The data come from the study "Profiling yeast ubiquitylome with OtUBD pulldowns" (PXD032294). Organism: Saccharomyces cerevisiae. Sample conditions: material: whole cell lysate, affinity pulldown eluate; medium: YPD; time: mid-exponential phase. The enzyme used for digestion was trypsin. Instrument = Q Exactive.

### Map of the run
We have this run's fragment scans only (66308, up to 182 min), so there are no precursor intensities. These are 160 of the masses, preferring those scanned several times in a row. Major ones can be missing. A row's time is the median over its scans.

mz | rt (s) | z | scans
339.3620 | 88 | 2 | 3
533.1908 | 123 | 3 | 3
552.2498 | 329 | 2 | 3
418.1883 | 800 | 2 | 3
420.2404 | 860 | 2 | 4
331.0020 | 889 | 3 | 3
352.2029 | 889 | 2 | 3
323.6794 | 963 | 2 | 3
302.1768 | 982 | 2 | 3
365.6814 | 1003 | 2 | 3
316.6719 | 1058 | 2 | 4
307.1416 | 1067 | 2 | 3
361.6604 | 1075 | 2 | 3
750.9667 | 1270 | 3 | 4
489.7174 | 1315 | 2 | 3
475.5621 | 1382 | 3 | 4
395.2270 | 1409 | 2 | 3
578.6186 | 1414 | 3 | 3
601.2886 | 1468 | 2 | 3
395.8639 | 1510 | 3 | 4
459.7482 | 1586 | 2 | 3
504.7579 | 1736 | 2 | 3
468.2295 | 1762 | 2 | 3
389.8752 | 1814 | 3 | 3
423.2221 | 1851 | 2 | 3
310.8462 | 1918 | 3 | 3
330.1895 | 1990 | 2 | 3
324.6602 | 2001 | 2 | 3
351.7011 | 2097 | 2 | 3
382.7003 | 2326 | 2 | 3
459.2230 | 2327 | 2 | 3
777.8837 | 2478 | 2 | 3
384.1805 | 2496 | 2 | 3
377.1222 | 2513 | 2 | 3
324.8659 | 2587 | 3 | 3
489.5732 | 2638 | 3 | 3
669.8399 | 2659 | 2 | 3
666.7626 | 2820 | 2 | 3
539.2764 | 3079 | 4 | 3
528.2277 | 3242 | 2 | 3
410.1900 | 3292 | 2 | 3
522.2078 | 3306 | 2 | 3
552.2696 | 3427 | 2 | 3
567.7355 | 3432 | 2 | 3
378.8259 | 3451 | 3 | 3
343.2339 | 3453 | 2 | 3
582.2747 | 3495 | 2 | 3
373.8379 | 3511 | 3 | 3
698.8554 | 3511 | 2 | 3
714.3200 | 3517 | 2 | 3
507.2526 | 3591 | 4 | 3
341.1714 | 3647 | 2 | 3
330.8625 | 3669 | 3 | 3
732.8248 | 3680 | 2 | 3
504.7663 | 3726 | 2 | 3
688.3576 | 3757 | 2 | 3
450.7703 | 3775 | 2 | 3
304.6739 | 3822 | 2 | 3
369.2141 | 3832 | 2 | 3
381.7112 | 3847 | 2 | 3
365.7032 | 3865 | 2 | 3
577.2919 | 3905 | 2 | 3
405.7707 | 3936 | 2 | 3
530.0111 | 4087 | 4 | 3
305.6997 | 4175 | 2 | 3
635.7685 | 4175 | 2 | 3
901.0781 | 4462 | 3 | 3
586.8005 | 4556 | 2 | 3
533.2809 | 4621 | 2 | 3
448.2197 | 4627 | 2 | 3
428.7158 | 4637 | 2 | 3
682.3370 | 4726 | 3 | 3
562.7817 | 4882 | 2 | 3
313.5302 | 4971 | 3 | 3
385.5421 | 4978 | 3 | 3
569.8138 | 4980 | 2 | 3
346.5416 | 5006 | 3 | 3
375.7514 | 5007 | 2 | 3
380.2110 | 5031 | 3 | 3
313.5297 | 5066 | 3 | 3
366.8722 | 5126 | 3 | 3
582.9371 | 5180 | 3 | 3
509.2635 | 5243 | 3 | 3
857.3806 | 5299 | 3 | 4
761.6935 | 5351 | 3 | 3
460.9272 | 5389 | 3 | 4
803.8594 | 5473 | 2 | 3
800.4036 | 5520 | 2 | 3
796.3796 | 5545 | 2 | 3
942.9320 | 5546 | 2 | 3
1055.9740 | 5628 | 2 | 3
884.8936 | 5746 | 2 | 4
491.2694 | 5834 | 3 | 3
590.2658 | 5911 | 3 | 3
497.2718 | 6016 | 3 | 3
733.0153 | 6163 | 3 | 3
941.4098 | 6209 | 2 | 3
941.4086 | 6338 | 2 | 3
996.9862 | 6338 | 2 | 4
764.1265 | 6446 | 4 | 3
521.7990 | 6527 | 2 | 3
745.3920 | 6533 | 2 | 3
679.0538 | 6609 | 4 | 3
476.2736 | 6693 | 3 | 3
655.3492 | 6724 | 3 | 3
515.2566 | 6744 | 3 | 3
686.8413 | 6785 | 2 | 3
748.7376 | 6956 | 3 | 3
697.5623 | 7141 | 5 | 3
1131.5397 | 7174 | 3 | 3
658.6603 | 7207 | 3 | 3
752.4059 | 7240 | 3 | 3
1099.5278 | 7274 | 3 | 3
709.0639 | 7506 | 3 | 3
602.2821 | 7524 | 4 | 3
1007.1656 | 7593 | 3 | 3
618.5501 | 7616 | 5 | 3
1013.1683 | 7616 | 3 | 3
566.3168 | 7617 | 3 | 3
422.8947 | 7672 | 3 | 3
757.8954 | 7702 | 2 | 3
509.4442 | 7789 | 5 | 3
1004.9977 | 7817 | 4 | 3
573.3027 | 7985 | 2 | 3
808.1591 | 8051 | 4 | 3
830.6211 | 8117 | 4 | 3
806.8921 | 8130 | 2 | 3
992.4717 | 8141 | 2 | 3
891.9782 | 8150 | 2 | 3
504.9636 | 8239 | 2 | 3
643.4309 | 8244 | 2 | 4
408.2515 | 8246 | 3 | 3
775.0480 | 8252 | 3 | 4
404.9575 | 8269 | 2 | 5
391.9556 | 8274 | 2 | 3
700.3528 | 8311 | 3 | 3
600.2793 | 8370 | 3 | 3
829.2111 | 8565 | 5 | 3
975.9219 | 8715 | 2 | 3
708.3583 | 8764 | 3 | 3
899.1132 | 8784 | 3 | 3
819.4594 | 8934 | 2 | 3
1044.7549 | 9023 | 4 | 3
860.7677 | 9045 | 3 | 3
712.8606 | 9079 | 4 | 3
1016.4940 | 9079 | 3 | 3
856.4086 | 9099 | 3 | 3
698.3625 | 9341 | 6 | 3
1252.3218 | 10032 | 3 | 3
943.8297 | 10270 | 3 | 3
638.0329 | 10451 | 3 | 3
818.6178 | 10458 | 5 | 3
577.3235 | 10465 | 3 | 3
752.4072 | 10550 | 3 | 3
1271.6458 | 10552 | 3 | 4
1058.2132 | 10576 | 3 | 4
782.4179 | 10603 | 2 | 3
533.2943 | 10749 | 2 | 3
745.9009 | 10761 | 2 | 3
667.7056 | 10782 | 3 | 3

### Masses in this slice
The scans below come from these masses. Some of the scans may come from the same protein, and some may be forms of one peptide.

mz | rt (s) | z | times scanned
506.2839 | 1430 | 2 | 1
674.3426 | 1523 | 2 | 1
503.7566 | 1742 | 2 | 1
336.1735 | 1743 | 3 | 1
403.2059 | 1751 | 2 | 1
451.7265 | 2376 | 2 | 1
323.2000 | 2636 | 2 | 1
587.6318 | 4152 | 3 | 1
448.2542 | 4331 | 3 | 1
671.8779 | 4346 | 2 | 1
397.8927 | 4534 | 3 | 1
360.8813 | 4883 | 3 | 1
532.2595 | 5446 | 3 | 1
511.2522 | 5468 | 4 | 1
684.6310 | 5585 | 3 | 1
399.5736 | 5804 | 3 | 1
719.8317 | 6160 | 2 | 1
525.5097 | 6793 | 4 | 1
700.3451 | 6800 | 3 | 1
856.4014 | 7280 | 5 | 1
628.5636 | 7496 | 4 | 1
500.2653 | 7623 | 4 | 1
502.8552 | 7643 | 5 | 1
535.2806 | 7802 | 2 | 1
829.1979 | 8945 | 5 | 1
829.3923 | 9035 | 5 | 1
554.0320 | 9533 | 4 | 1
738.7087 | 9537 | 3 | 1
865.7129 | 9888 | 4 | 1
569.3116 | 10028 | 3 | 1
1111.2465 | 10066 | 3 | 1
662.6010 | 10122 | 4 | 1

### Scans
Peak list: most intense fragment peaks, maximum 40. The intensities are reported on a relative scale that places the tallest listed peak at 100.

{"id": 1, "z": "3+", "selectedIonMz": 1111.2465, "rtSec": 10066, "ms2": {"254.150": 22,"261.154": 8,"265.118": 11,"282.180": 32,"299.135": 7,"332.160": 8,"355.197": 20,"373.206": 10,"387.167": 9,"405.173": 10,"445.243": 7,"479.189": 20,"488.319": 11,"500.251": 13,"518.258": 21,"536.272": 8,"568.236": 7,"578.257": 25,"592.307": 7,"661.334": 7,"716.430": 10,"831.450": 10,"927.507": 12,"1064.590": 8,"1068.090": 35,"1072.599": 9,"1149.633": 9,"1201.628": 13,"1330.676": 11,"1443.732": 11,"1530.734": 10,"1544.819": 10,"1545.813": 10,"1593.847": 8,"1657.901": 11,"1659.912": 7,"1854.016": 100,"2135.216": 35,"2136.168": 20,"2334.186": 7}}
Candidates, best first:
* GTITYYTSFYPALPVLTLEEIQDLDKVNK, 99%
Source protein: Tricalbin-1 (TCB1, Q12466)
Explained peaks:
- 1854.016: y16
- 2135.216: y19
- 1068.090: y19²⁺
- 282.180: internal PAL
- 254.150: b3-H2O
- 518.258: b5-H2O
- 355.197: b4-H2O
- 1201.628: y10
- 927.507: y16²⁺
- 488.319: y4
- 1657.901: y14
- 265.118: internal TY
- 1330.676: y11
- 373.206: b4
- 1545.813: y13+i
- 716.430: y6
- 831.450: y7
- 1544.819: y13
- 1072.599: y9
- 1149.633: y20²⁺
- 332.160: internal YPA
- 261.154: y2
- 536.272: b5
- 445.243: internal YPAL

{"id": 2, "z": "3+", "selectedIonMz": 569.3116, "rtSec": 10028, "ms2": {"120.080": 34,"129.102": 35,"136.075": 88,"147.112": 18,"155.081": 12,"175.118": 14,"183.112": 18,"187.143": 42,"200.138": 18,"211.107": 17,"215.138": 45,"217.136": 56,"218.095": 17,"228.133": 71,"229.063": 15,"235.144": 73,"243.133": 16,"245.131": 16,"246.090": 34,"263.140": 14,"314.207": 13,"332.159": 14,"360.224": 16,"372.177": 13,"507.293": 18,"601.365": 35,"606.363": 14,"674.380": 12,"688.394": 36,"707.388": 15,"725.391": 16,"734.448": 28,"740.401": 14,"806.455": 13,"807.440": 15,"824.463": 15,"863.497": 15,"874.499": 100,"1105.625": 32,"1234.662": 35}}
Candidates, best first:
* INMIEELEKVFNVK, 99%
Source protein: Lysine--tRNA ligase, cytoplasmic (KRS1, P15180)
Explained peaks:
- 228.133: b2
- 1234.662: y10
- 129.102: y1-H2O
- 120.080: immonium F
- 1105.625: y9
- 734.448: y6
- 507.293: y4
- 200.138: a2
- 147.112: y1
- 211.107: b2-NH3
- 360.224: y3
- 863.497: y7
- 606.363: y5
- 372.177: internal IEE
- 674.380: y11²⁺

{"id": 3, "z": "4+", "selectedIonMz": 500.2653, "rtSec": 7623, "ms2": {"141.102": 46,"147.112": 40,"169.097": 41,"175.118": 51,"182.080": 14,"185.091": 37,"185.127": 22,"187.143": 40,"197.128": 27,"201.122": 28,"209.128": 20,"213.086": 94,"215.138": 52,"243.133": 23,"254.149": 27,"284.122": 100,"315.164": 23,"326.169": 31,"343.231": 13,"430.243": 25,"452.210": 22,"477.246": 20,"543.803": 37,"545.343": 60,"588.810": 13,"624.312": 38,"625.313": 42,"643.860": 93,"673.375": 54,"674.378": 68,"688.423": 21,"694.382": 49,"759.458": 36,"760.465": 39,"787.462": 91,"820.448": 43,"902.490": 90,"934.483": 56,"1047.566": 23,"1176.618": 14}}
Candidates, best first:
* PADPAKELELNFSRPWK, 99%
Source protein: Lysine--tRNA ligase, cytoplasmic (KRS1, P15180)
Explained peaks:
- 284.122: b3
- 934.483: y7
- 673.375: y5
- 141.102: a2
- 820.448: y6
- 169.097: b2
- 147.112: y1
- 430.243: y3
- 1047.566: y8
- 452.210: b5
- 1176.618: y9
- 588.810: y9²⁺

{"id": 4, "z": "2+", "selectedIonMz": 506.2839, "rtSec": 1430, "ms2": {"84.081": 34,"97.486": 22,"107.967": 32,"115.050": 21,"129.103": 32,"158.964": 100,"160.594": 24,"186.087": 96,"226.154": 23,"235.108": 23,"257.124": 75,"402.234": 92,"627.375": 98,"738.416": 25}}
Candidates, best first:
* [+43.0058]-AAAQPKPASK, 85%
Source protein: Lysine--tRNA ligase, cytoplasmic (KRS1, P15180)
Explained peaks:
- 627.375: y6
- 186.087: b2
- 402.234: y4
- 257.124: b3
- 84.081: immonium K-NH3
- 129.103: y1-H2O
- 738.416: y7-NH3
- 226.154: internal PK
- 115.050: b1

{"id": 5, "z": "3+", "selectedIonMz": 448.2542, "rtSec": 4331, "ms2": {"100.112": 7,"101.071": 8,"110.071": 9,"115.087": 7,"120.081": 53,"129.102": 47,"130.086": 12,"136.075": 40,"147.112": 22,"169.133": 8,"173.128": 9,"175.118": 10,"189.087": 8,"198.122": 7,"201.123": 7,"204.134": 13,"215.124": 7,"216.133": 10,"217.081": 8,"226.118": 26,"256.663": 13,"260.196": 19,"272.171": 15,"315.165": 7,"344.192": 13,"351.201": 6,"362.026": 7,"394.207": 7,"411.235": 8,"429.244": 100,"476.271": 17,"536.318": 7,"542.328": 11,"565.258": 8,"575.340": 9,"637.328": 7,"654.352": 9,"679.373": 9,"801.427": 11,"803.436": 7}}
Candidates, best first:
* SKQPVNFLPQGK, 99%
Source protein: Delta(24(24(1)))-sterol reductase ERG4 (ERG4, P25340)
Explained peaks:
- 429.244: y4
- 120.081: immonium F
- 129.102: y1-H2O
- 226.118: internal QP
- 147.112: y1
- 204.134: y2
- 344.192: b3
- 130.086: y1-NH3
- 801.427: b7
- 542.328: y5
- 216.133: b2
- 654.352: b6
- 101.071: immonium Q
- 411.235: y4-H2O
- 198.122: b2-H2O
- 803.436: y7
- 315.165: y3-NH3
- 215.124: y4²⁺
- 637.328: b6-NH3

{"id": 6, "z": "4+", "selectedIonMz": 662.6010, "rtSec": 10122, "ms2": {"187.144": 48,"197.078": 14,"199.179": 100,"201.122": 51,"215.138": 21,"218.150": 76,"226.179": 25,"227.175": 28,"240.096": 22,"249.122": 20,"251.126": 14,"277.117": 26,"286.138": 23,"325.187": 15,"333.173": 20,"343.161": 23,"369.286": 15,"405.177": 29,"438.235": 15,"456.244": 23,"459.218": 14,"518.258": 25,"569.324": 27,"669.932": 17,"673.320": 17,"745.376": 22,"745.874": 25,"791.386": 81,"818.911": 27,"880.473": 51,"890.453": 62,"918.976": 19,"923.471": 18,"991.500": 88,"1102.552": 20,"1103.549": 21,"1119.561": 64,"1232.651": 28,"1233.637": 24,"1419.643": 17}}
Candidates, best first:
* LLGIGDIESLFEQLQTVSNKEDAK, 99%
Source protein: Signal recognition particle subunit SRP54 (SRP54, P20424)
Explained peaks:
- 199.179: a2
- 991.500: y9
- 791.386: y7
- 218.150: y2
- 1119.561: y10
- 890.453: y8
- 880.473: b9-H2O
- 201.122: y2-NH3
- 405.177: internal FEQ
- 227.175: b2
- 1232.651: y11
- 569.324: b6
- 818.911: y14²⁺
- 277.117: internal FE
- 745.874: y13²⁺+i
- 518.258: internal LFEQ
- 343.161: internal GIGD
- 286.138: internal IGD
- 745.376: y13²⁺
- 249.122: internal FE-CO
- 333.173: y3
- 918.976: y16²⁺
- 459.218: internal SNKE

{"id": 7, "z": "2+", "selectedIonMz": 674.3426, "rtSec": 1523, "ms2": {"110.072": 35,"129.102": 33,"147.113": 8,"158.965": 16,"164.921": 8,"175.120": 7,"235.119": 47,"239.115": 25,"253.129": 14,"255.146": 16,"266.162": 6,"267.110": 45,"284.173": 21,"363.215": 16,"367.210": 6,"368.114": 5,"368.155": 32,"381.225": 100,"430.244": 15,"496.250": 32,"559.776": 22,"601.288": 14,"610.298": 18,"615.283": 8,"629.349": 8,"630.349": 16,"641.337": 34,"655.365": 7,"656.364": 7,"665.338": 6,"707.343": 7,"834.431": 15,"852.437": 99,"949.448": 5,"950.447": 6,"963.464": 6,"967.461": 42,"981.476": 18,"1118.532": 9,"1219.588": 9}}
Candidates, best first:
* KTHEPNPYPHK, 99%
Source protein: Lysine--tRNA ligase, cytoplasmic (KRS1, P15180)
Explained peaks:
- 381.225: y3
- 852.437: y7
- 235.119: internal PH
- 267.110: internal HE
- 967.461: b8
- 110.072: immonium H
- 641.337: y5
- 129.102: y1-H2O
- 368.155: internal THE
- 496.250: b4
- 239.115: internal TH
- 559.776: y9²⁺
- 284.173: y2
- 610.298: y10²⁺
- 981.476: y8
- 363.215: y3-H2O
- 601.288: b10²⁺
- 1118.532: y9
- 1219.588: y10
- 147.113: y1
- 707.343: b6
- 963.464: y8-H2O
- 950.447: b8-NH3
- 367.210: b3
- 665.338: precursor-H2O²⁺
- 266.162: y2-H2O
- 949.448: b8-H2O

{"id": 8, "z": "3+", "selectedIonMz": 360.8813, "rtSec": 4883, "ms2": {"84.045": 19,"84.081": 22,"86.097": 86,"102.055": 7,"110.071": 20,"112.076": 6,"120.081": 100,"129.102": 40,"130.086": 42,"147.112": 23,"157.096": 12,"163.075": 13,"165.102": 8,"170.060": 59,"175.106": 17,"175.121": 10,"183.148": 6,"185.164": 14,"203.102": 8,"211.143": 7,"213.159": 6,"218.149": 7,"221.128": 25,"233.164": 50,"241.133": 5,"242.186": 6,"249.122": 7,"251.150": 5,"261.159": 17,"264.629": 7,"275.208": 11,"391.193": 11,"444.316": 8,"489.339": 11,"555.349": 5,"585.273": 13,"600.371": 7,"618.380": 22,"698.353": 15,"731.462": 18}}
Candidates, best first:
* TTFLETLKK, 99%
Source protein: ADP-ribosylation factor-like protein 3 (ARL3, Q02804)
Explained peaks:
- 120.081: immonium F
- 86.097: immonium L/I
- 233.164: internal FL-CO
- 130.086: y1-NH3
- 129.102: y1-H2O
- 221.128: internal TF-CO
- 147.112: y1
- 618.380: y5
- 84.081: immonium K-NH3
- 84.045: immonium E-H2O
- 731.462: y6
- 175.106: a2
- 261.159: internal FL
- 489.339: y4
- 275.208: y2
- 203.102: b2
- 102.055: immonium E
- 600.371: y5-H2O
- 249.122: internal TF
- 242.186: internal LK

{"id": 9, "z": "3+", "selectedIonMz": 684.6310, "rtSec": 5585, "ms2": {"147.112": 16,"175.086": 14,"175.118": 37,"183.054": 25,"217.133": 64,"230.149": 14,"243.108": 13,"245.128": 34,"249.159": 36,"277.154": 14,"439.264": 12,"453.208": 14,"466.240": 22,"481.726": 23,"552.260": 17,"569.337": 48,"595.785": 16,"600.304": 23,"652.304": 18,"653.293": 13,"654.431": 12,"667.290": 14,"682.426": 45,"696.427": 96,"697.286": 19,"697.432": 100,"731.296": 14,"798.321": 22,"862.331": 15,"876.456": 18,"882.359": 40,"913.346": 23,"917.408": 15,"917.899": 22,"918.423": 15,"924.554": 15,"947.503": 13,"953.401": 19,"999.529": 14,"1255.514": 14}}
Candidates, best first:
* PFITHHNDLDMDM[+15.9949]YMR, 35%
* PFITHHNDLDMDMYM[+15.9949]R, 20%
* PFITHHNDLDM[+15.9949]DMYMR, 10%
The fragments leave the site open.
Source protein: Lysine--tRNA ligase, cytoplasmic (KRS1, P15180), if the peptide is right
Explained peaks (top candidate):
- 217.133: a2
- 175.118: y1
- 245.128: b2
- 481.726: b8²⁺
- 652.304: b11-H2O²⁺
- 552.260: y4-CH4SO
- 595.785: b10²⁺
- 862.331: y6
- 1255.514: y10-CH4SO
- 667.290: y5-CH4SO
- 731.296: y5

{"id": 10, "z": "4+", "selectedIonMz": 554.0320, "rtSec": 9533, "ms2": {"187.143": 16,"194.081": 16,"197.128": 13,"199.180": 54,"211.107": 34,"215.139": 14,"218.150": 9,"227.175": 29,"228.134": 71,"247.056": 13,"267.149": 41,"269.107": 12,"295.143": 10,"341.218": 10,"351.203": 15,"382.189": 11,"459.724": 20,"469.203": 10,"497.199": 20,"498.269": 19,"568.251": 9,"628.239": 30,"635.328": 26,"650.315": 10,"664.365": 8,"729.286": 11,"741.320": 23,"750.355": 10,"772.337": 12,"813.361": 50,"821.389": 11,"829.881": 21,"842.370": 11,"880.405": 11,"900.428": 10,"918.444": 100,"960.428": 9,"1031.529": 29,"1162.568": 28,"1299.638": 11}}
Candidates, best first:
* VQLLTPC[+45.9877]LHMLPADHFGFK, 99%
Source protein: Lysine--tRNA ligase, cytoplasmic (KRS1, P15180)
Explained peaks:
- 918.444: y8
- 228.134: b2
- 199.180: internal LL-CO
- 211.107: b2-NH3
- 628.239: internal PC[+45.9877]LHM
- 1031.529: y9
- 227.175: internal LL
- 1162.568: y10
- 635.328: y5
- 741.320: internal PC[+45.9877]LHML
- 829.881: y14²⁺
- 497.199: internal PC[+45.9877]LH
- 459.724: y8²⁺
- 498.269: y4
- 187.143: internal LT-CO
- 351.203: y3
- 215.139: internal LT
- 247.056: internal PC[+45.9877]
- 197.128: internal LT-H2O
- 269.107: internal HM
- 880.405: y15²⁺
- 821.389: y7
- 1299.638: y11
- 382.189: internal LHM
- 750.355: y6
- 900.428: y8-H2O
- 650.315: y11²⁺
- 341.218: b3
- 568.251: internal PADHF

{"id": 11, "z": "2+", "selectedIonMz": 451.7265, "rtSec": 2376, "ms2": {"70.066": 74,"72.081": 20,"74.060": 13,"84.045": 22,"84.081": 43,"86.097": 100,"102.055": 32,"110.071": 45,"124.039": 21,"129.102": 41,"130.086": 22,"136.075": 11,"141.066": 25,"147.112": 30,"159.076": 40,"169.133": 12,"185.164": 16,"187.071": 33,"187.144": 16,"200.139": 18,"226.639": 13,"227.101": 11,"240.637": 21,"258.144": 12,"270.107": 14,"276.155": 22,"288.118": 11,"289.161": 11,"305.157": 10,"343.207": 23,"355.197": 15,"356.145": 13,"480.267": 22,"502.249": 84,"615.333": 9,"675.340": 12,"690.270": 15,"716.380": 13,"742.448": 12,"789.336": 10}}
Candidates, best first:
* GETLPEEK, 99%
Source protein: Lysine--tRNA ligase, cytoplasmic (KRS1, P15180)
Explained peaks:
- 86.097: immonium L/I
- 502.249: y4
- 70.066: immonium P
- 84.081: immonium K-NH3
- 129.102: y1-H2O
- 159.076: a2
- 187.071: b2
- 102.055: immonium E
- 147.112: y1
- 276.155: y2
- 130.086: y1-NH3
- 84.045: immonium E-H2O
- 270.107: b3-H2O
- 74.060: immonium T
- 716.380: y6
- 356.145: internal PEE
- 258.144: y2-H2O
- 227.101: internal PE
- 288.118: b3
- 615.333: y5

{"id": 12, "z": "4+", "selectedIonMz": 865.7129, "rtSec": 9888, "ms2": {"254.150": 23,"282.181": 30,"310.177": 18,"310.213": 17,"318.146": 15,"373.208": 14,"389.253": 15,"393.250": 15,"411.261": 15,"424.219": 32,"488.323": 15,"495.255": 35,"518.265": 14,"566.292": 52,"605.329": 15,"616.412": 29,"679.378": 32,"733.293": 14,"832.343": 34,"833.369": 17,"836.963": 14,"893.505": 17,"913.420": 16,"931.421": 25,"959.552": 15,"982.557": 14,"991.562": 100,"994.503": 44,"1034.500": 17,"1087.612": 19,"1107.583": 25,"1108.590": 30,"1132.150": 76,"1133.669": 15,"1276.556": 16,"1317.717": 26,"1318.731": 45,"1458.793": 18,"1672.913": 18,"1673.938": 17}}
Compared with scan 1, the neutral mass is about 128.10 Da heavier. Recurring here: scan 1's b4. Moved by the same mass: scan 1's y2 to 389.253 (y3 here), y4 to 616.412 (y5 here), y7 to 959.552 (y8 here), y11 to 1458.793 (y12 here), y13 to 1672.913 (y14 here).
Candidates, best first:
* GTITYYTSFYPALPVLTLEEIQDLDKVNKK, 90%
Source protein: Tricalbin-1 (TCB1, Q12466)
Explained peaks:
- 991.562: y17²⁺
- 1132.150: y20²⁺
- 282.181: y7³⁺
- 616.412: y5
- 254.150: b3-H2O
- 1087.612: y9
- 1672.913: y14
- 1458.793: y12
- 310.213: internal LPV
- 893.505: y15²⁺
- 1034.500: b9
- 411.261: internal PVLT
- 959.552: y8
- 389.253: y3
- 488.323: y4
- 982.557: y17-H2O²⁺
- 518.265: b5-H2O
- 836.963: y14²⁺
- 373.208: b4
Another precursor seems to contribute: ATGQEMDVVSEEPLIEWLAANYK (3+), giving y2 310.177, y3 424.219, y4 495.255, y5 566.292, y6 679.378, b9 931.421, y8 994.503, y9 1107.583, y11 1317.717

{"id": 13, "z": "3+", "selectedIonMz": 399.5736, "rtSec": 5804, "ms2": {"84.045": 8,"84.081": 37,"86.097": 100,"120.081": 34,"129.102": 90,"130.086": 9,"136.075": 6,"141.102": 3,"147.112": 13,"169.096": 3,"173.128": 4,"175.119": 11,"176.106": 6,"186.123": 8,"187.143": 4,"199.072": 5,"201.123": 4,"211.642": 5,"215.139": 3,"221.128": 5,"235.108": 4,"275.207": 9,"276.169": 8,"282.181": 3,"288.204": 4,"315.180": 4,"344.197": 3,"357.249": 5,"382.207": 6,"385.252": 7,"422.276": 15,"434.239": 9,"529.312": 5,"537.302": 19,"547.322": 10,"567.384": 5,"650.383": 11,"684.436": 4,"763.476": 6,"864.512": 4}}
Candidates, best first:
* GKFTLLDFKK, 99%
Source protein: Signal recognition particle subunit SRP54 (SRP54, P20424)
Explained peaks:
- 86.097: immonium L/I
- 129.102: y1-H2O
- 84.081: immonium K-NH3
- 120.081: immonium F
- 537.302: y4
- 422.276: y3
- 147.112: y1
- 650.383: y5
- 547.322: b5
- 275.207: y2
- 434.239: b4
- 130.086: y1-NH3
- 276.169: internal KF
- 186.123: b2
- 529.312: b5-H2O
- 211.642: y3²⁺
- 315.180: b3-H2O
- 187.143: internal TL-CO
- 864.512: y7
- 215.139: internal TL
- 169.096: b2-NH3

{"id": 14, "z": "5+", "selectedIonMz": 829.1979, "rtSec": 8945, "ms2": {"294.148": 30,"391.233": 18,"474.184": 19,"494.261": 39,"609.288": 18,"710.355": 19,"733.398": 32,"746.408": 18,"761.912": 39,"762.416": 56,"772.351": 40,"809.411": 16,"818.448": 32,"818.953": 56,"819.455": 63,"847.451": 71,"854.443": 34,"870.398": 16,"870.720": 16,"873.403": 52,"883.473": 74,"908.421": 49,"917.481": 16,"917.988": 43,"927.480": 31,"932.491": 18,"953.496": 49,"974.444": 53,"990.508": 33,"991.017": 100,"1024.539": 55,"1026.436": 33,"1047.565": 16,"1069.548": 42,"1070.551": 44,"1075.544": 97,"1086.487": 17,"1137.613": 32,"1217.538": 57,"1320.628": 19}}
Candidates, best first:
* KFIEVETPMMNVIAGGATAKPFITHHNDLDM[+15.9949]DMYMR selected as M+2, 30%
* KFIEVETPMMNVIAGGATAKPFITHHNDLDMDM[+15.9949]YMR selected as M+2, 20%
* KFIEVETPMMNVIAGGATAKPFITHHNDLDMDMYM[+15.9949]R selected as M+2, 10%
The fragments leave the site open.
Source protein: Lysine--tRNA ligase, cytoplasmic (KRS1, P15180), if the peptide is right
Explained peaks (top candidate):
- 1075.544: b9
- 847.451: b7
- 819.455: a7
- 1026.436: y16²⁺
- 927.480: b8-NH3
- 1320.628: b11
- 710.355: b12²⁺
- 746.408: b6

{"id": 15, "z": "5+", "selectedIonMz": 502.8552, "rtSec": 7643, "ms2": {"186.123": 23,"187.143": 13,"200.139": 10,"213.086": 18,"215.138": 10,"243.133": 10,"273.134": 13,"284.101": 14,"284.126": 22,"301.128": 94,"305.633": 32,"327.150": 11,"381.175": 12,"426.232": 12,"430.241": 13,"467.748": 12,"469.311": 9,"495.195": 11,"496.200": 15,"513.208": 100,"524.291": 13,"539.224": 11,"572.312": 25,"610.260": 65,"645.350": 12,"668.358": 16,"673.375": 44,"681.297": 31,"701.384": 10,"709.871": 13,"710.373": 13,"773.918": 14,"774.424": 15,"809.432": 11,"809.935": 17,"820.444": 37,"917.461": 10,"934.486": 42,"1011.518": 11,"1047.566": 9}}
Against scan 3, this peptide measures about 512.21 Da heavier. Shared peaks include that scan's y3, y5, y6, y7 and y8. Shifted by that mass: scan 3's b2 to 681.297 (b6 here).
Candidates, best first:
* YHPDPADPAKELELNFSRPWK, 99%
Source protein: Lysine--tRNA ligase, cytoplasmic (KRS1, P15180)
Explained peaks:
- 513.208: b4
- 301.128: b2
- 610.260: b5
- 673.375: y5
- 934.486: y7
- 820.444: y6
- 305.633: b5²⁺
- 681.297: b6
- 572.312: y14³⁺
- 213.086: internal PD
- 809.935: y13²⁺+i
- 668.358: internal PAKELE
- 496.200: internal PDPAD
- 774.424: y12²⁺+i
- 773.918: y12²⁺
- 710.373: y11²⁺+i
- 524.291: y8²⁺
- 709.871: y11²⁺
- 430.241: y3
- 273.134: a2
- 467.748: y7²⁺
- 381.175: internal PDPA
- 645.350: y10²⁺
- 426.232: internal PAKE
- 495.195: b4-H2O
- 809.432: y13²⁺
- 917.461: y7-NH3
- 200.139: internal AK
- 243.133: internal EL
- 215.138: internal EL-CO
- 1047.566: y8

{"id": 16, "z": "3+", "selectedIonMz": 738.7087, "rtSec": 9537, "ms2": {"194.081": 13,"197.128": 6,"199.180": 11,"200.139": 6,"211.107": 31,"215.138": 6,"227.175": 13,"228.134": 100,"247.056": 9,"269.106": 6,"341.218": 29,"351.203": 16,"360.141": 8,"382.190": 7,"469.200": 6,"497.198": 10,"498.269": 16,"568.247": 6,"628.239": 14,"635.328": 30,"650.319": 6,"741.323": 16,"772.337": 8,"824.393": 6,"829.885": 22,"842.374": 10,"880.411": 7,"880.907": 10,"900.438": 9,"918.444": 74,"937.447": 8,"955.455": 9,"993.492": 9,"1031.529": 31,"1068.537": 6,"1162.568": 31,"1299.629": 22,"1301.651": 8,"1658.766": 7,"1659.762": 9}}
Candidates, best first:
* VQLLTPC[+45.9877]LHMLPADHFGFK selected as M+1, 99%
Source protein: Lysine--tRNA ligase, cytoplasmic (KRS1, P15180)
Explained peaks:
- 228.134: b2
- 918.444: y8
- 211.107: b2-NH3
- 1162.568: y10
- 1031.529: y9
- 635.328: y5
- 341.218: b3
- 829.885: y14²⁺
- 1299.629: y11
- 741.323: internal PC[+45.9877]LHML
- 498.269: y4
- 351.203: y3
- 628.239: internal PC[+45.9877]LHM
- 227.175: internal LL
- 199.180: internal LL-CO
- 497.198: internal PC[+45.9877]LH
- 880.907: y15²⁺+i
- 900.438: y8-H2O
- 247.056: internal PC[+45.9877]
- 1659.762: y14+i
- 993.492: y17²⁺
- 360.141: internal PC[+45.9877]L
- 1658.766: y14
- 382.190: internal LHM
- 880.411: y15²⁺
- 650.319: y11²⁺
- 568.247: internal PADHF
- 269.106: internal HM
- 200.139: a2
- 215.138: internal LT
- 197.128: internal LT-H2O

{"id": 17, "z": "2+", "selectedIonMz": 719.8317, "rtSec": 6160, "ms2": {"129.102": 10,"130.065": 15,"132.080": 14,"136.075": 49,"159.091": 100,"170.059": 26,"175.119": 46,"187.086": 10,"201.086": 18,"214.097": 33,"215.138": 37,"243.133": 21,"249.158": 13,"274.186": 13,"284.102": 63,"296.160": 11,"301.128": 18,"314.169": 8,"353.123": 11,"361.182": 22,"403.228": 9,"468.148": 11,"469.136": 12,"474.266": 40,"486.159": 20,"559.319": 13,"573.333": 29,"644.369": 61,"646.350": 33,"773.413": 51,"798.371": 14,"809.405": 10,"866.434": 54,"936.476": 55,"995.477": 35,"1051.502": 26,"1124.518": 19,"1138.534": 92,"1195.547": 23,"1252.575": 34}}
Candidates, best first:
* WNSDYEAVIADR, 99%
Source protein: Tricalbin-1 (TCB1, Q12466)
Explained peaks:
- 159.091: immonium W
- 1138.534: y10
- 284.102: b2-NH3
- 644.369: y6
- 936.476: y8
- 773.413: y7
- 136.075: immonium Y
- 175.119: y1
- 474.266: y4
- 1252.575: y11
- 573.333: y5
- 1051.502: y9
- 361.182: y3
- 486.159: b4-NH3
- 301.128: b2
- 201.086: internal EA

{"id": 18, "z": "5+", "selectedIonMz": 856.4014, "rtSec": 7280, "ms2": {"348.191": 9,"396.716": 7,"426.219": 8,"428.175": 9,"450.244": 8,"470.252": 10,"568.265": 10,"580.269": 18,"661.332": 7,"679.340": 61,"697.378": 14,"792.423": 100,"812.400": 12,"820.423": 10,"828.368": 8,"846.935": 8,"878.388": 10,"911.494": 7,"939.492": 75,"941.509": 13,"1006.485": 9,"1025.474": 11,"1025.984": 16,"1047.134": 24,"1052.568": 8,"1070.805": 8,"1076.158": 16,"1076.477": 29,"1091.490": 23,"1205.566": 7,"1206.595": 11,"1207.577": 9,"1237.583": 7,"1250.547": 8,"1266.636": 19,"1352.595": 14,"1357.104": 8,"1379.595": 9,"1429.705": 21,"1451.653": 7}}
Candidates, best first:
* HLVDDVLFISPTNDGSEEKPTEVTFQEDEGHDASLHNR, 90%
Source protein: High-affinity nicotinic acid transporter (TNA1, P53322)
Explained peaks:
- 792.423: b7
- 939.492: b8
- 679.340: b6
- 1047.134: y28³⁺
- 1091.490: y19²⁺
- 580.269: b5
- 1076.158: y29³⁺
- 697.378: y6
- 812.400: y7
- 878.388: y15²⁺
- 568.265: y10²⁺
- 470.252: b8²⁺
- 428.175: internal PTND
- 348.191: internal FIS
- 1006.485: y9
- 1379.595: y12
- 426.219: y3
- 1250.547: y11
- 1052.568: b9
- 396.716: b7²⁺
- 661.332: b6-H2O
- 911.494: a8

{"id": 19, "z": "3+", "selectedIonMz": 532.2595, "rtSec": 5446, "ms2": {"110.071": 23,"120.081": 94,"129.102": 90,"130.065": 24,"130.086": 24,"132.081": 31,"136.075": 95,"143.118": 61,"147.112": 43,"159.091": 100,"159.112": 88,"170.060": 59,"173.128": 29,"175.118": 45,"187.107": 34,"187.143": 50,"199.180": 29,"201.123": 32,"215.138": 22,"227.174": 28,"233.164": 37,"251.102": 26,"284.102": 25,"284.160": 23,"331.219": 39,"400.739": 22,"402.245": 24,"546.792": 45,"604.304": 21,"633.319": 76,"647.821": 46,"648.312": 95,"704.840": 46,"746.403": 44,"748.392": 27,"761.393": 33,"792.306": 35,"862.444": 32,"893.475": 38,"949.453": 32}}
Candidates, best first:
* WNSDYEAVIADRR, 99%
Source protein: Tricalbin-1 (TCB1, Q12466)
Explained peaks:
- 159.091: immonium W
- 136.075: immonium Y
- 647.821: y11²⁺
- 704.840: y12²⁺
- 546.792: y9²⁺
- 175.118: y1
- 331.219: y2
- 284.102: b2-NH3
- 400.739: y7²⁺
- 604.304: y10²⁺

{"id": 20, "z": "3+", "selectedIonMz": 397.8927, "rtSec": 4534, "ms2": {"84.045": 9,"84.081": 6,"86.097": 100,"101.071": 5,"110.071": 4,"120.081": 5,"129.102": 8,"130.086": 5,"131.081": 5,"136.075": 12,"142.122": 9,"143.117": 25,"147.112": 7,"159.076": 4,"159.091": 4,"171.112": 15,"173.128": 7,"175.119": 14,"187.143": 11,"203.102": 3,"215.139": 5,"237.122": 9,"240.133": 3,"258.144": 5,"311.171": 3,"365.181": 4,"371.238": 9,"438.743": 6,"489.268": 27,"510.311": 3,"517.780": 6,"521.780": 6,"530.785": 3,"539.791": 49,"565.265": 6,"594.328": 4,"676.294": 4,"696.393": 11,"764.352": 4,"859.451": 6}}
Candidates, best first:
* ITTYWRPVR, 99%
Source protein: Tricalbin-1 (TCB1, Q12466)
Explained peaks:
- 86.097: immonium L/I
- 539.791: y8²⁺
- 489.268: y7²⁺
- 175.119: y1
- 136.075: immonium Y
- 696.393: y5-NH3
- 187.143: a2
- 371.238: y3
- 438.743: y6²⁺
- 859.451: y6-NH3
- 215.139: b2
- 159.091: immonium W
- 510.311: y4-NH3
- 530.785: y8-H2O²⁺
- 203.102: internal TT

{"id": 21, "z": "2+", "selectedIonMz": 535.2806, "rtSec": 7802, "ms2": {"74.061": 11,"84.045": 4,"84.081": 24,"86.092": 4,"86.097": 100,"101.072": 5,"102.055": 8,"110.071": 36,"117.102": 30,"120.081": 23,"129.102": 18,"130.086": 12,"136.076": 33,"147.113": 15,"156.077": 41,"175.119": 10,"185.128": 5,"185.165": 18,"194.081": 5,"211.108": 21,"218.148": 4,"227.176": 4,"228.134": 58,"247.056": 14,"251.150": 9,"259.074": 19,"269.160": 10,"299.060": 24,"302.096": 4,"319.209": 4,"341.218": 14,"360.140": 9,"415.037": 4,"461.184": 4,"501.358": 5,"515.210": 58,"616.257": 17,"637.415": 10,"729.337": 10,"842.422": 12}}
Candidates, best first:
* VQLLTPC[+45.9877]LH, 99%
Source protein: Lysine--tRNA ligase, cytoplasmic (KRS1, P15180)
Explained peaks:
- 86.097: immonium L/I
- 228.134: b2
- 515.210: y4
- 156.077: y1
- 110.071: immonium H
- 211.108: b2-NH3
- 616.257: y5
- 341.218: b3
- 247.056: internal PC[+45.9877]
- 842.422: y7
- 74.061: immonium T
- 269.160: y2
- 729.337: y6
- 360.140: internal PC[+45.9877]L
- 251.150: y2-H2O
- 101.072: immonium Q
- 84.045: immonium Q-NH3
- 227.176: internal LL

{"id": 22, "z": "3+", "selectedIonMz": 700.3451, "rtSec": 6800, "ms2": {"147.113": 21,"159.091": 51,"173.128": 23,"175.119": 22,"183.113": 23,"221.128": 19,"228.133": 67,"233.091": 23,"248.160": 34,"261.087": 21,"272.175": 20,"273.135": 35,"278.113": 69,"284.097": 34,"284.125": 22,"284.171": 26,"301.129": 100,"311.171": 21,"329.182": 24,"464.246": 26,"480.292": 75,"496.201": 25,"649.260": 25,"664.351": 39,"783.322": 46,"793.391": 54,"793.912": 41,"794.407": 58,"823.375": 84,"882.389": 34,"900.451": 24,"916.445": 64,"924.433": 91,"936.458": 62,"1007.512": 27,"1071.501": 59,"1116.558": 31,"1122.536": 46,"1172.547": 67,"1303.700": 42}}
Candidates, best first:
* YHPDPADPAKELELNFSR, 80%
Source protein: Lysine--tRNA ligase, cytoplasmic (KRS1, P15180), if the peptide is right
Explained peaks:
- 301.129: b2
- 794.407: y14²⁺+i
- 1303.700: y11
- 793.912: y14²⁺
- 273.135: a2
- 1007.512: y8
- 175.119: y1

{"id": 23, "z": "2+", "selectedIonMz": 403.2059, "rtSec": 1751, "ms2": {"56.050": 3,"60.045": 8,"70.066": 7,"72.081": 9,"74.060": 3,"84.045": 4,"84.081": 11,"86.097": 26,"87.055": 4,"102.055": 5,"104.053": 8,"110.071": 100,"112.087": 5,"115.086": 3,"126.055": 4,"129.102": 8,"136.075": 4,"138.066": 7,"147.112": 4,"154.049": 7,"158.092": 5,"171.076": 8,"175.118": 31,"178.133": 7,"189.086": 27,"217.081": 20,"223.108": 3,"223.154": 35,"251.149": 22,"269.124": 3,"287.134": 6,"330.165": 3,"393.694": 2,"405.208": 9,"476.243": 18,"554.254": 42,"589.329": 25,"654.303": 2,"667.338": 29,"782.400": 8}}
Candidates, best first:
* SELATER, 99%
Source protein: High-affinity nicotinic acid transporter (TNA1, P53322)
Explained peaks:
- 175.118: y1
- 189.086: a2
- 86.097: immonium L/I
- 589.329: y5
- 217.081: b2
- 476.243: y4
- 405.208: y3
- 60.045: a1
- 287.134: y2-NH3
- 102.055: immonium E
- 158.092: y1-NH3
- 112.087: immonium R-NH3
- 84.045: immonium E-H2O
- 74.060: immonium T
- 330.165: b3

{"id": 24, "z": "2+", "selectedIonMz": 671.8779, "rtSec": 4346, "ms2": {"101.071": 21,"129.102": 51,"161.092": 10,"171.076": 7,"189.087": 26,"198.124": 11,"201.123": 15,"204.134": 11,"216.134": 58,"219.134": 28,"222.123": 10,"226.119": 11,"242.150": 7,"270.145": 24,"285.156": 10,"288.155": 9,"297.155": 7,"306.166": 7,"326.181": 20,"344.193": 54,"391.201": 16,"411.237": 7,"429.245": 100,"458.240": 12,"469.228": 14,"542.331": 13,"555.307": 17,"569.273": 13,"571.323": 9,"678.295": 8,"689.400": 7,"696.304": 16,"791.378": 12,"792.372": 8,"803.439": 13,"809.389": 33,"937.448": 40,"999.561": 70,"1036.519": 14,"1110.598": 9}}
The same neutral mass as scan 5, in a different charge state and at about the same time. The peaks in common include that scan's b2, b3, y2, y4, y5 and y7.
Candidates, best first:
* SKQPVNFLPQGK, 99%
Source protein: Delta(24(24(1)))-sterol reductase ERG4 (ERG4, P25340)
Explained peaks:
- 429.245: y4
- 999.561: y9
- 216.134: b2
- 344.193: b3
- 129.102: y1-H2O
- 101.071: immonium Q
- 326.181: b3-H2O
- 542.331: y5
- 803.439: y7
- 458.240: internal PVNF
- 198.124: b2-H2O
- 226.119: internal QP
- 204.134: y2
- 571.323: internal PVNFL
- 1110.598: y10-NH3
- 411.237: y4-H2O
- 689.400: y6

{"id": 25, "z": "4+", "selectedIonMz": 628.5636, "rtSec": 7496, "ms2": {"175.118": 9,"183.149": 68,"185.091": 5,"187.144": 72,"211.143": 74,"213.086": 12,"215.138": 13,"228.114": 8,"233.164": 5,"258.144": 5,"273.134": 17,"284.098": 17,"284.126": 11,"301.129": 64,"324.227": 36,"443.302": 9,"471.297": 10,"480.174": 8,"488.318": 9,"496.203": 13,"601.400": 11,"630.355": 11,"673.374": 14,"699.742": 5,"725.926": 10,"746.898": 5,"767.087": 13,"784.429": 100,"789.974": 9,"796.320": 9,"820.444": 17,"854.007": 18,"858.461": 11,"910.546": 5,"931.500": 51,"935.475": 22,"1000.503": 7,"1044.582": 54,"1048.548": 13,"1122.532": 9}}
Compared with scan 15, the neutral mass is about 0.99 Da heavier. Shared peaks include that scan's b2, y5 and y6. Moved by the same mass: scan 15's y7 to 935.475, y8 to 1048.548.
Candidates, best first:
* YHPDPADPAKELELN[+0.9840]FSRPWK, 90%
Source protein: Lysine--tRNA ligase, cytoplasmic (KRS1, P15180)
Explained peaks:
- 301.129: b2
- 935.475: y7
- 820.444: y6
- 273.134: a2
- 673.374: y5
- 1048.548: y8
- 858.461: y14²⁺
- 796.320: b7

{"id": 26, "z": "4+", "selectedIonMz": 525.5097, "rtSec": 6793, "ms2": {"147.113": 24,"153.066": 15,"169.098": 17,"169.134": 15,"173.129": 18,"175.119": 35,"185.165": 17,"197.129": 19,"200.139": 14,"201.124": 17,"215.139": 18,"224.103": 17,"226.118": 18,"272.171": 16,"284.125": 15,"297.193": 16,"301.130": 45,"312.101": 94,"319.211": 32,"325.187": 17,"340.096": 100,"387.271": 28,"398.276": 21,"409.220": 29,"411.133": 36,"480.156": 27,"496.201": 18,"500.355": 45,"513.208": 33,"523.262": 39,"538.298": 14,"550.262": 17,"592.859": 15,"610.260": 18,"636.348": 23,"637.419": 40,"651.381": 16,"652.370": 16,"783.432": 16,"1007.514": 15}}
Relative to scan 15, this peptide measures about 411.23 Da lighter. The peaks in common include that scan's b2, b4 and b5. Moved by the same mass: that scan's y6 to 409.220 (y3 here), y7 to 523.262 (y4 here), y8 to 636.348 (y5 here).
Candidates, best first:
* YHPDPADPAKELELNFSR, 90%
Source protein: Lysine--tRNA ligase, cytoplasmic (KRS1, P15180)
Explained peaks:
- 301.130: b2
- 523.262: y4
- 175.119: y1
- 513.208: b4
- 409.220: y3
- 636.348: y5
- 496.201: internal PDPAD
- 610.260: b5
- 297.193: internal PAK
- 284.125: internal DPA
- 1007.514: y8

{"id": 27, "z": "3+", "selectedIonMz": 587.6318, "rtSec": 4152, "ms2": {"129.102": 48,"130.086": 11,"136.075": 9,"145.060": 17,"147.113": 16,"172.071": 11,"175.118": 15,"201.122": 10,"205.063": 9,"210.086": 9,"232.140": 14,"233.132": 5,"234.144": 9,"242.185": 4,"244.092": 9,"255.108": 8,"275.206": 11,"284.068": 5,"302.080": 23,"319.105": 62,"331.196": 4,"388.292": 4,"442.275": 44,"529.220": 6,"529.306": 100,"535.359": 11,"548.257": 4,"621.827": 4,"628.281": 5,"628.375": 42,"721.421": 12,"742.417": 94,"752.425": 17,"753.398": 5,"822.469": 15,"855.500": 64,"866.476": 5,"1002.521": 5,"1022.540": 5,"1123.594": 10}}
Candidates, best first:
* SGDQLHTAETGEFLKK, 99%
Source protein: Lysine--tRNA ligase, cytoplasmic (KRS1, P15180)
Explained peaks:
- 129.102: y1-H2O
- 145.060: b2
- 147.113: y1
- 822.469: y7
- 721.421: y6
- 275.206: y2
- 130.086: y1-NH3
- 535.359: y4
- 1123.594: y10
- 1022.540: y9
- 388.292: y3
- 621.827: y11-H2O²⁺

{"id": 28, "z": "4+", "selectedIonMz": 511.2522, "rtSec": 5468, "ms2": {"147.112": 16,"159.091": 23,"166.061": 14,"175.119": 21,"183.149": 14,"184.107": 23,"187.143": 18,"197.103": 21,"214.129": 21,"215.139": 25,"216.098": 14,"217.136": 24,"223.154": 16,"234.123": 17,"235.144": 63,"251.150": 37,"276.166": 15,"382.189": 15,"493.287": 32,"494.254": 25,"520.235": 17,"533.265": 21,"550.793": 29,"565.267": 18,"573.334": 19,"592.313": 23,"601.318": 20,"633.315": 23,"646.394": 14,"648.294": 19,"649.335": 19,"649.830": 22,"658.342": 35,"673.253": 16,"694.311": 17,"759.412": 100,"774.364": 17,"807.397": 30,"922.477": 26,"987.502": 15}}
Candidates, best first:
* LHMLPADHFGFKDQETR, 90%
Source protein: Lysine--tRNA ligase, cytoplasmic (KRS1, P15180)
Explained peaks:
- 251.150: b2
- 175.119: y1
- 533.265: y4
- 648.294: y5
- 774.364: y13²⁺
- 223.154: a2
- 276.166: y2
- 382.189: b3

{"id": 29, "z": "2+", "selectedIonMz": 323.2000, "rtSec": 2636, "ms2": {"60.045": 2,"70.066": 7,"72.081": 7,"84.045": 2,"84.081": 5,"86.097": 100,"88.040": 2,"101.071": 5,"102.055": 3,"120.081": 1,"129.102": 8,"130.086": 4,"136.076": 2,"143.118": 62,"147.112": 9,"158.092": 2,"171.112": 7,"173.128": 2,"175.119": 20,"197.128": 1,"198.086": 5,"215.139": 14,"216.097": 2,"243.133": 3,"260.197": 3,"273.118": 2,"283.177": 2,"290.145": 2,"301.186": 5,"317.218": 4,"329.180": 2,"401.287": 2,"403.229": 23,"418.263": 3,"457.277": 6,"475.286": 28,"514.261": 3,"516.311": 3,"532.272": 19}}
Candidates, best first:
* GLGTGIK, 50%
* GLGTGLK, 50%
I/L variants: identical fragment masses.
Source protein: Tricalbin-1 (TCB1, Q12466) (or a close relative)
Explained peaks (top candidate):
- 86.097: immonium L/I
- 143.118: a2
- 475.286: y5
- 147.112: y1
- 129.102: y1-H2O
- 171.112: b2
- 457.277: y5-H2O
- 84.081: immonium K-NH3
- 198.086: internal GTG-H2O
- 301.186: a4
- 130.086: y1-NH3
- 317.218: y3
- 260.197: y2
- 418.263: y4
- 329.180: b4
- 216.097: internal GTG

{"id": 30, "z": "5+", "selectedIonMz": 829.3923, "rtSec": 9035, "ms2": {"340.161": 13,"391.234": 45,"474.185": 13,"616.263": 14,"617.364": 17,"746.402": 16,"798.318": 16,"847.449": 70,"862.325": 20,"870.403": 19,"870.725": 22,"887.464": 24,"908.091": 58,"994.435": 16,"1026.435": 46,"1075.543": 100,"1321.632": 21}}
Candidates, best first:
* KFIEVETPMMN[+0.9840]VIAGGATAKPFITHHNDLDMDM[+15.9949]YMR selected as M+2, 40%
* KFIEVETPMMNVIAGGATAKPFITHHNDLDMDMYM[+15.9949]R selected as M+3, 10%
* KFIEVETPMMNVIAGGATAKPFITHHNDLDMDM[+15.9949]YMR selected as M+3, 10%
Source protein: Lysine--tRNA ligase, cytoplasmic (KRS1, P15180), if the peptide is right
Explained peaks (top candidate):
- 1075.543: b9
- 847.449: b7
- 1026.435: y16²⁺
- 1321.632: b11
- 862.325: y6
- 617.364: b5
- 798.318: y6-CH4SO
- 746.402: b6
- 994.435: y16-CH4SO²⁺
- 616.263: y4

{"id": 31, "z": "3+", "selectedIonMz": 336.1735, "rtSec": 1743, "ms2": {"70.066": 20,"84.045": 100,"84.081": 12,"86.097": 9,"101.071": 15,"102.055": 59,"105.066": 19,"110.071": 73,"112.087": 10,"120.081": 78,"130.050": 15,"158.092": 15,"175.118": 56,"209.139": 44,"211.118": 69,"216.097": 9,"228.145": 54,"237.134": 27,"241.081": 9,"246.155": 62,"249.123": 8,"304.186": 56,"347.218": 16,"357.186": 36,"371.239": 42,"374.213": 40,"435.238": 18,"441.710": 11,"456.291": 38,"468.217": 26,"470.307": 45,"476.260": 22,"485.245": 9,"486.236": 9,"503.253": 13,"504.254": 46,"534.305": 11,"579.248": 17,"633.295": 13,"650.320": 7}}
Candidates, best first:
* ARFEEQAR, 99%
Source protein: Lysine--tRNA ligase, cytoplasmic (KRS1, P15180)
Explained peaks:
- 84.045: immonium E-H2O
- 120.081: immonium F
- 211.118: b2-NH3
- 246.155: y2
- 102.055: immonium E
- 175.118: y1
- 228.145: b2
- 504.254: b4
- 374.213: y3
- 357.186: y3-NH3
- 476.260: a4
- 347.218: a3
- 158.092: y1-NH3
- 101.071: immonium Q
- 633.295: b5
- 503.253: y4
- 112.087: immonium R-NH3
- 485.245: y4-H2O

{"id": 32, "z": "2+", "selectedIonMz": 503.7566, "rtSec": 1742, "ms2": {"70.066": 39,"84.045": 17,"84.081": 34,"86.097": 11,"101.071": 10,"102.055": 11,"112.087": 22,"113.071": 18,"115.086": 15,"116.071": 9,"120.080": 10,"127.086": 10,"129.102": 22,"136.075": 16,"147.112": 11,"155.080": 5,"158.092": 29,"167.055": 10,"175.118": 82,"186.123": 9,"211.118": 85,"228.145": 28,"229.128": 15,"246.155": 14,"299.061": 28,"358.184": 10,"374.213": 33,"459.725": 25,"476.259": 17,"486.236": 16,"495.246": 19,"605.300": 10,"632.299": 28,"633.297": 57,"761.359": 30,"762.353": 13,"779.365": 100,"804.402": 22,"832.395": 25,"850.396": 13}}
The same neutral mass as scan 31, at another charge and at about the same time. Shared peaks include scan 31's b2, b5, y1, y2 and y3.
Candidates, best first:
* ARFEEQAR, 99%
Source protein: Lysine--tRNA ligase, cytoplasmic (KRS1, P15180)
Explained peaks:
- 779.365: y6
- 211.118: b2-NH3
- 175.118: y1
- 633.297: b5
- 374.213: y3
- 761.359: b6
- 158.092: y1-NH3
- 632.299: y5
- 228.145: b2
- 459.725: y7-NH3²⁺
- 832.395: b7
- 112.087: immonium R-NH3
- 804.402: a7
- 495.246: precursor-NH3²⁺
- 84.045: immonium E-H2O
- 229.128: y2-NH3
- 246.155: y2
- 102.055: immonium E
- 101.071: immonium Q
- 120.080: immonium F
- 605.300: a5
- 358.184: b3-NH3

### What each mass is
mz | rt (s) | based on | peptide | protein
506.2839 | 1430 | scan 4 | [+43.0058]-AAAQPKPASK | KRS1
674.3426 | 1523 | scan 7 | KTHEPNPYPHK | KRS1
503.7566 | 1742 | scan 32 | ARFEEQAR | KRS1
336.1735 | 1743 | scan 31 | ARFEEQAR | KRS1
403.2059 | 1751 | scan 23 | SELATER | TNA1
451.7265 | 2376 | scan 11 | GETLPEEK | KRS1
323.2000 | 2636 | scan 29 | GLGTGIK (I or L uncertain) | TCB1 (or a close relative)
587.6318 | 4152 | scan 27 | SGDQLHTAETGEFLKK | KRS1
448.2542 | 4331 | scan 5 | SKQPVNFLPQGK | ERG4
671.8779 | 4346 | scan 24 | SKQPVNFLPQGK | ERG4
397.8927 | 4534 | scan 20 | ITTYWRPVR | TCB1
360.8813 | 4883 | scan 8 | TTFLETLKK | ARL3
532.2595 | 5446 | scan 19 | WNSDYEAVIADRR | TCB1
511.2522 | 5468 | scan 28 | LHMLPADHFGFKDQETR | KRS1
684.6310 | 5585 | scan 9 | PFITHHNDLDMDM[+15.9949]YMR (only a guess) | KRS1, if the peptide is right
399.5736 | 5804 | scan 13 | GKFTLLDFKK | SRP54
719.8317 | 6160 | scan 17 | WNSDYEAVIADR | TCB1
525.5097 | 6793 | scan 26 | YHPDPADPAKELELNFSR | KRS1
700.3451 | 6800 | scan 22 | YHPDPADPAKELELNFSR (uncertain) | KRS1, if the peptide is right
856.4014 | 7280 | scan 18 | HLVDDVLFISPTNDGSEEKPTEVTFQEDEGHDASLHNR | TNA1
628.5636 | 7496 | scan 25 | YHPDPADPAKELELN[+0.9840]FSRPWK | KRS1
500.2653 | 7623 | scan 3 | PADPAKELELNFSRPWK | KRS1
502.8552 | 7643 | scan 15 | YHPDPADPAKELELNFSRPWK | KRS1
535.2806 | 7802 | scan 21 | VQLLTPC[+45.9877]LH | KRS1
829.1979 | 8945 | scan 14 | KFIEVETPMMNVIAGGATAKPFITHHNDLDM[+15.9949]DMYMR selected as M+2 (only a guess) | KRS1, if the peptide is right
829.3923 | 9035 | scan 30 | KFIEVETPMMN[+0.9840]VIAGGATAKPFITHHNDLDMDM[+15.9949]YMR selected as M+2 (only a guess) | KRS1, if the peptide is right
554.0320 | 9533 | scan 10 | VQLLTPC[+45.9877]LHMLPADHFGFK | KRS1
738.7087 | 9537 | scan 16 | VQLLTPC[+45.9877]LHMLPADHFGFK selected as M+1 | KRS1
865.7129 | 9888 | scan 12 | GTITYYTSFYPALPVLTLEEIQDLDKVNKK | TCB1
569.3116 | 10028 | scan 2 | INMIEELEKVFNVK | KRS1
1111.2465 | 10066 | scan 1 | GTITYYTSFYPALPVLTLEEIQDLDKVNK | TCB1
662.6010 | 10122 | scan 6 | LLGIGDIESLFEQLQTVSNKEDAK | SRP54

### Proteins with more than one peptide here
- Scans 1, 12, 17, 19, 20 and 29: 6 peptides of Tricalbin-1 (TCB1, Q12466). These scans cover residues 575-587, 635-643, 778-807 and 1137-1143 of its 1186 residues. 1 of the peptides could also come from a close relative.
- Scans 2, 3, 4, 7, 10, 11, 15, 16, 21, 25, 26, 27, 28, 31 and 32: 12 peptides of Lysine--tRNA ligase, cytoplasmic (KRS1, P15180). These scans cover residues 50-59, 86-96, 116-123, 206-229, 376-396, 398-411, 414-429 and 513-520 of its 591 residues. Scans 9, 14, 22 and 30 may belong here too.
- Scans 6 and 13: 2 peptides of Signal recognition particle subunit SRP54 (SRP54, P20424). These scans cover residues 302-325 and 334-343 of its 541 residues.
- Scans 18 and 23: 2 peptides of High-affinity nicotinic acid transporter (TNA1, P53322). These scans cover residues 12-49 and 55-61 of its 534 residues.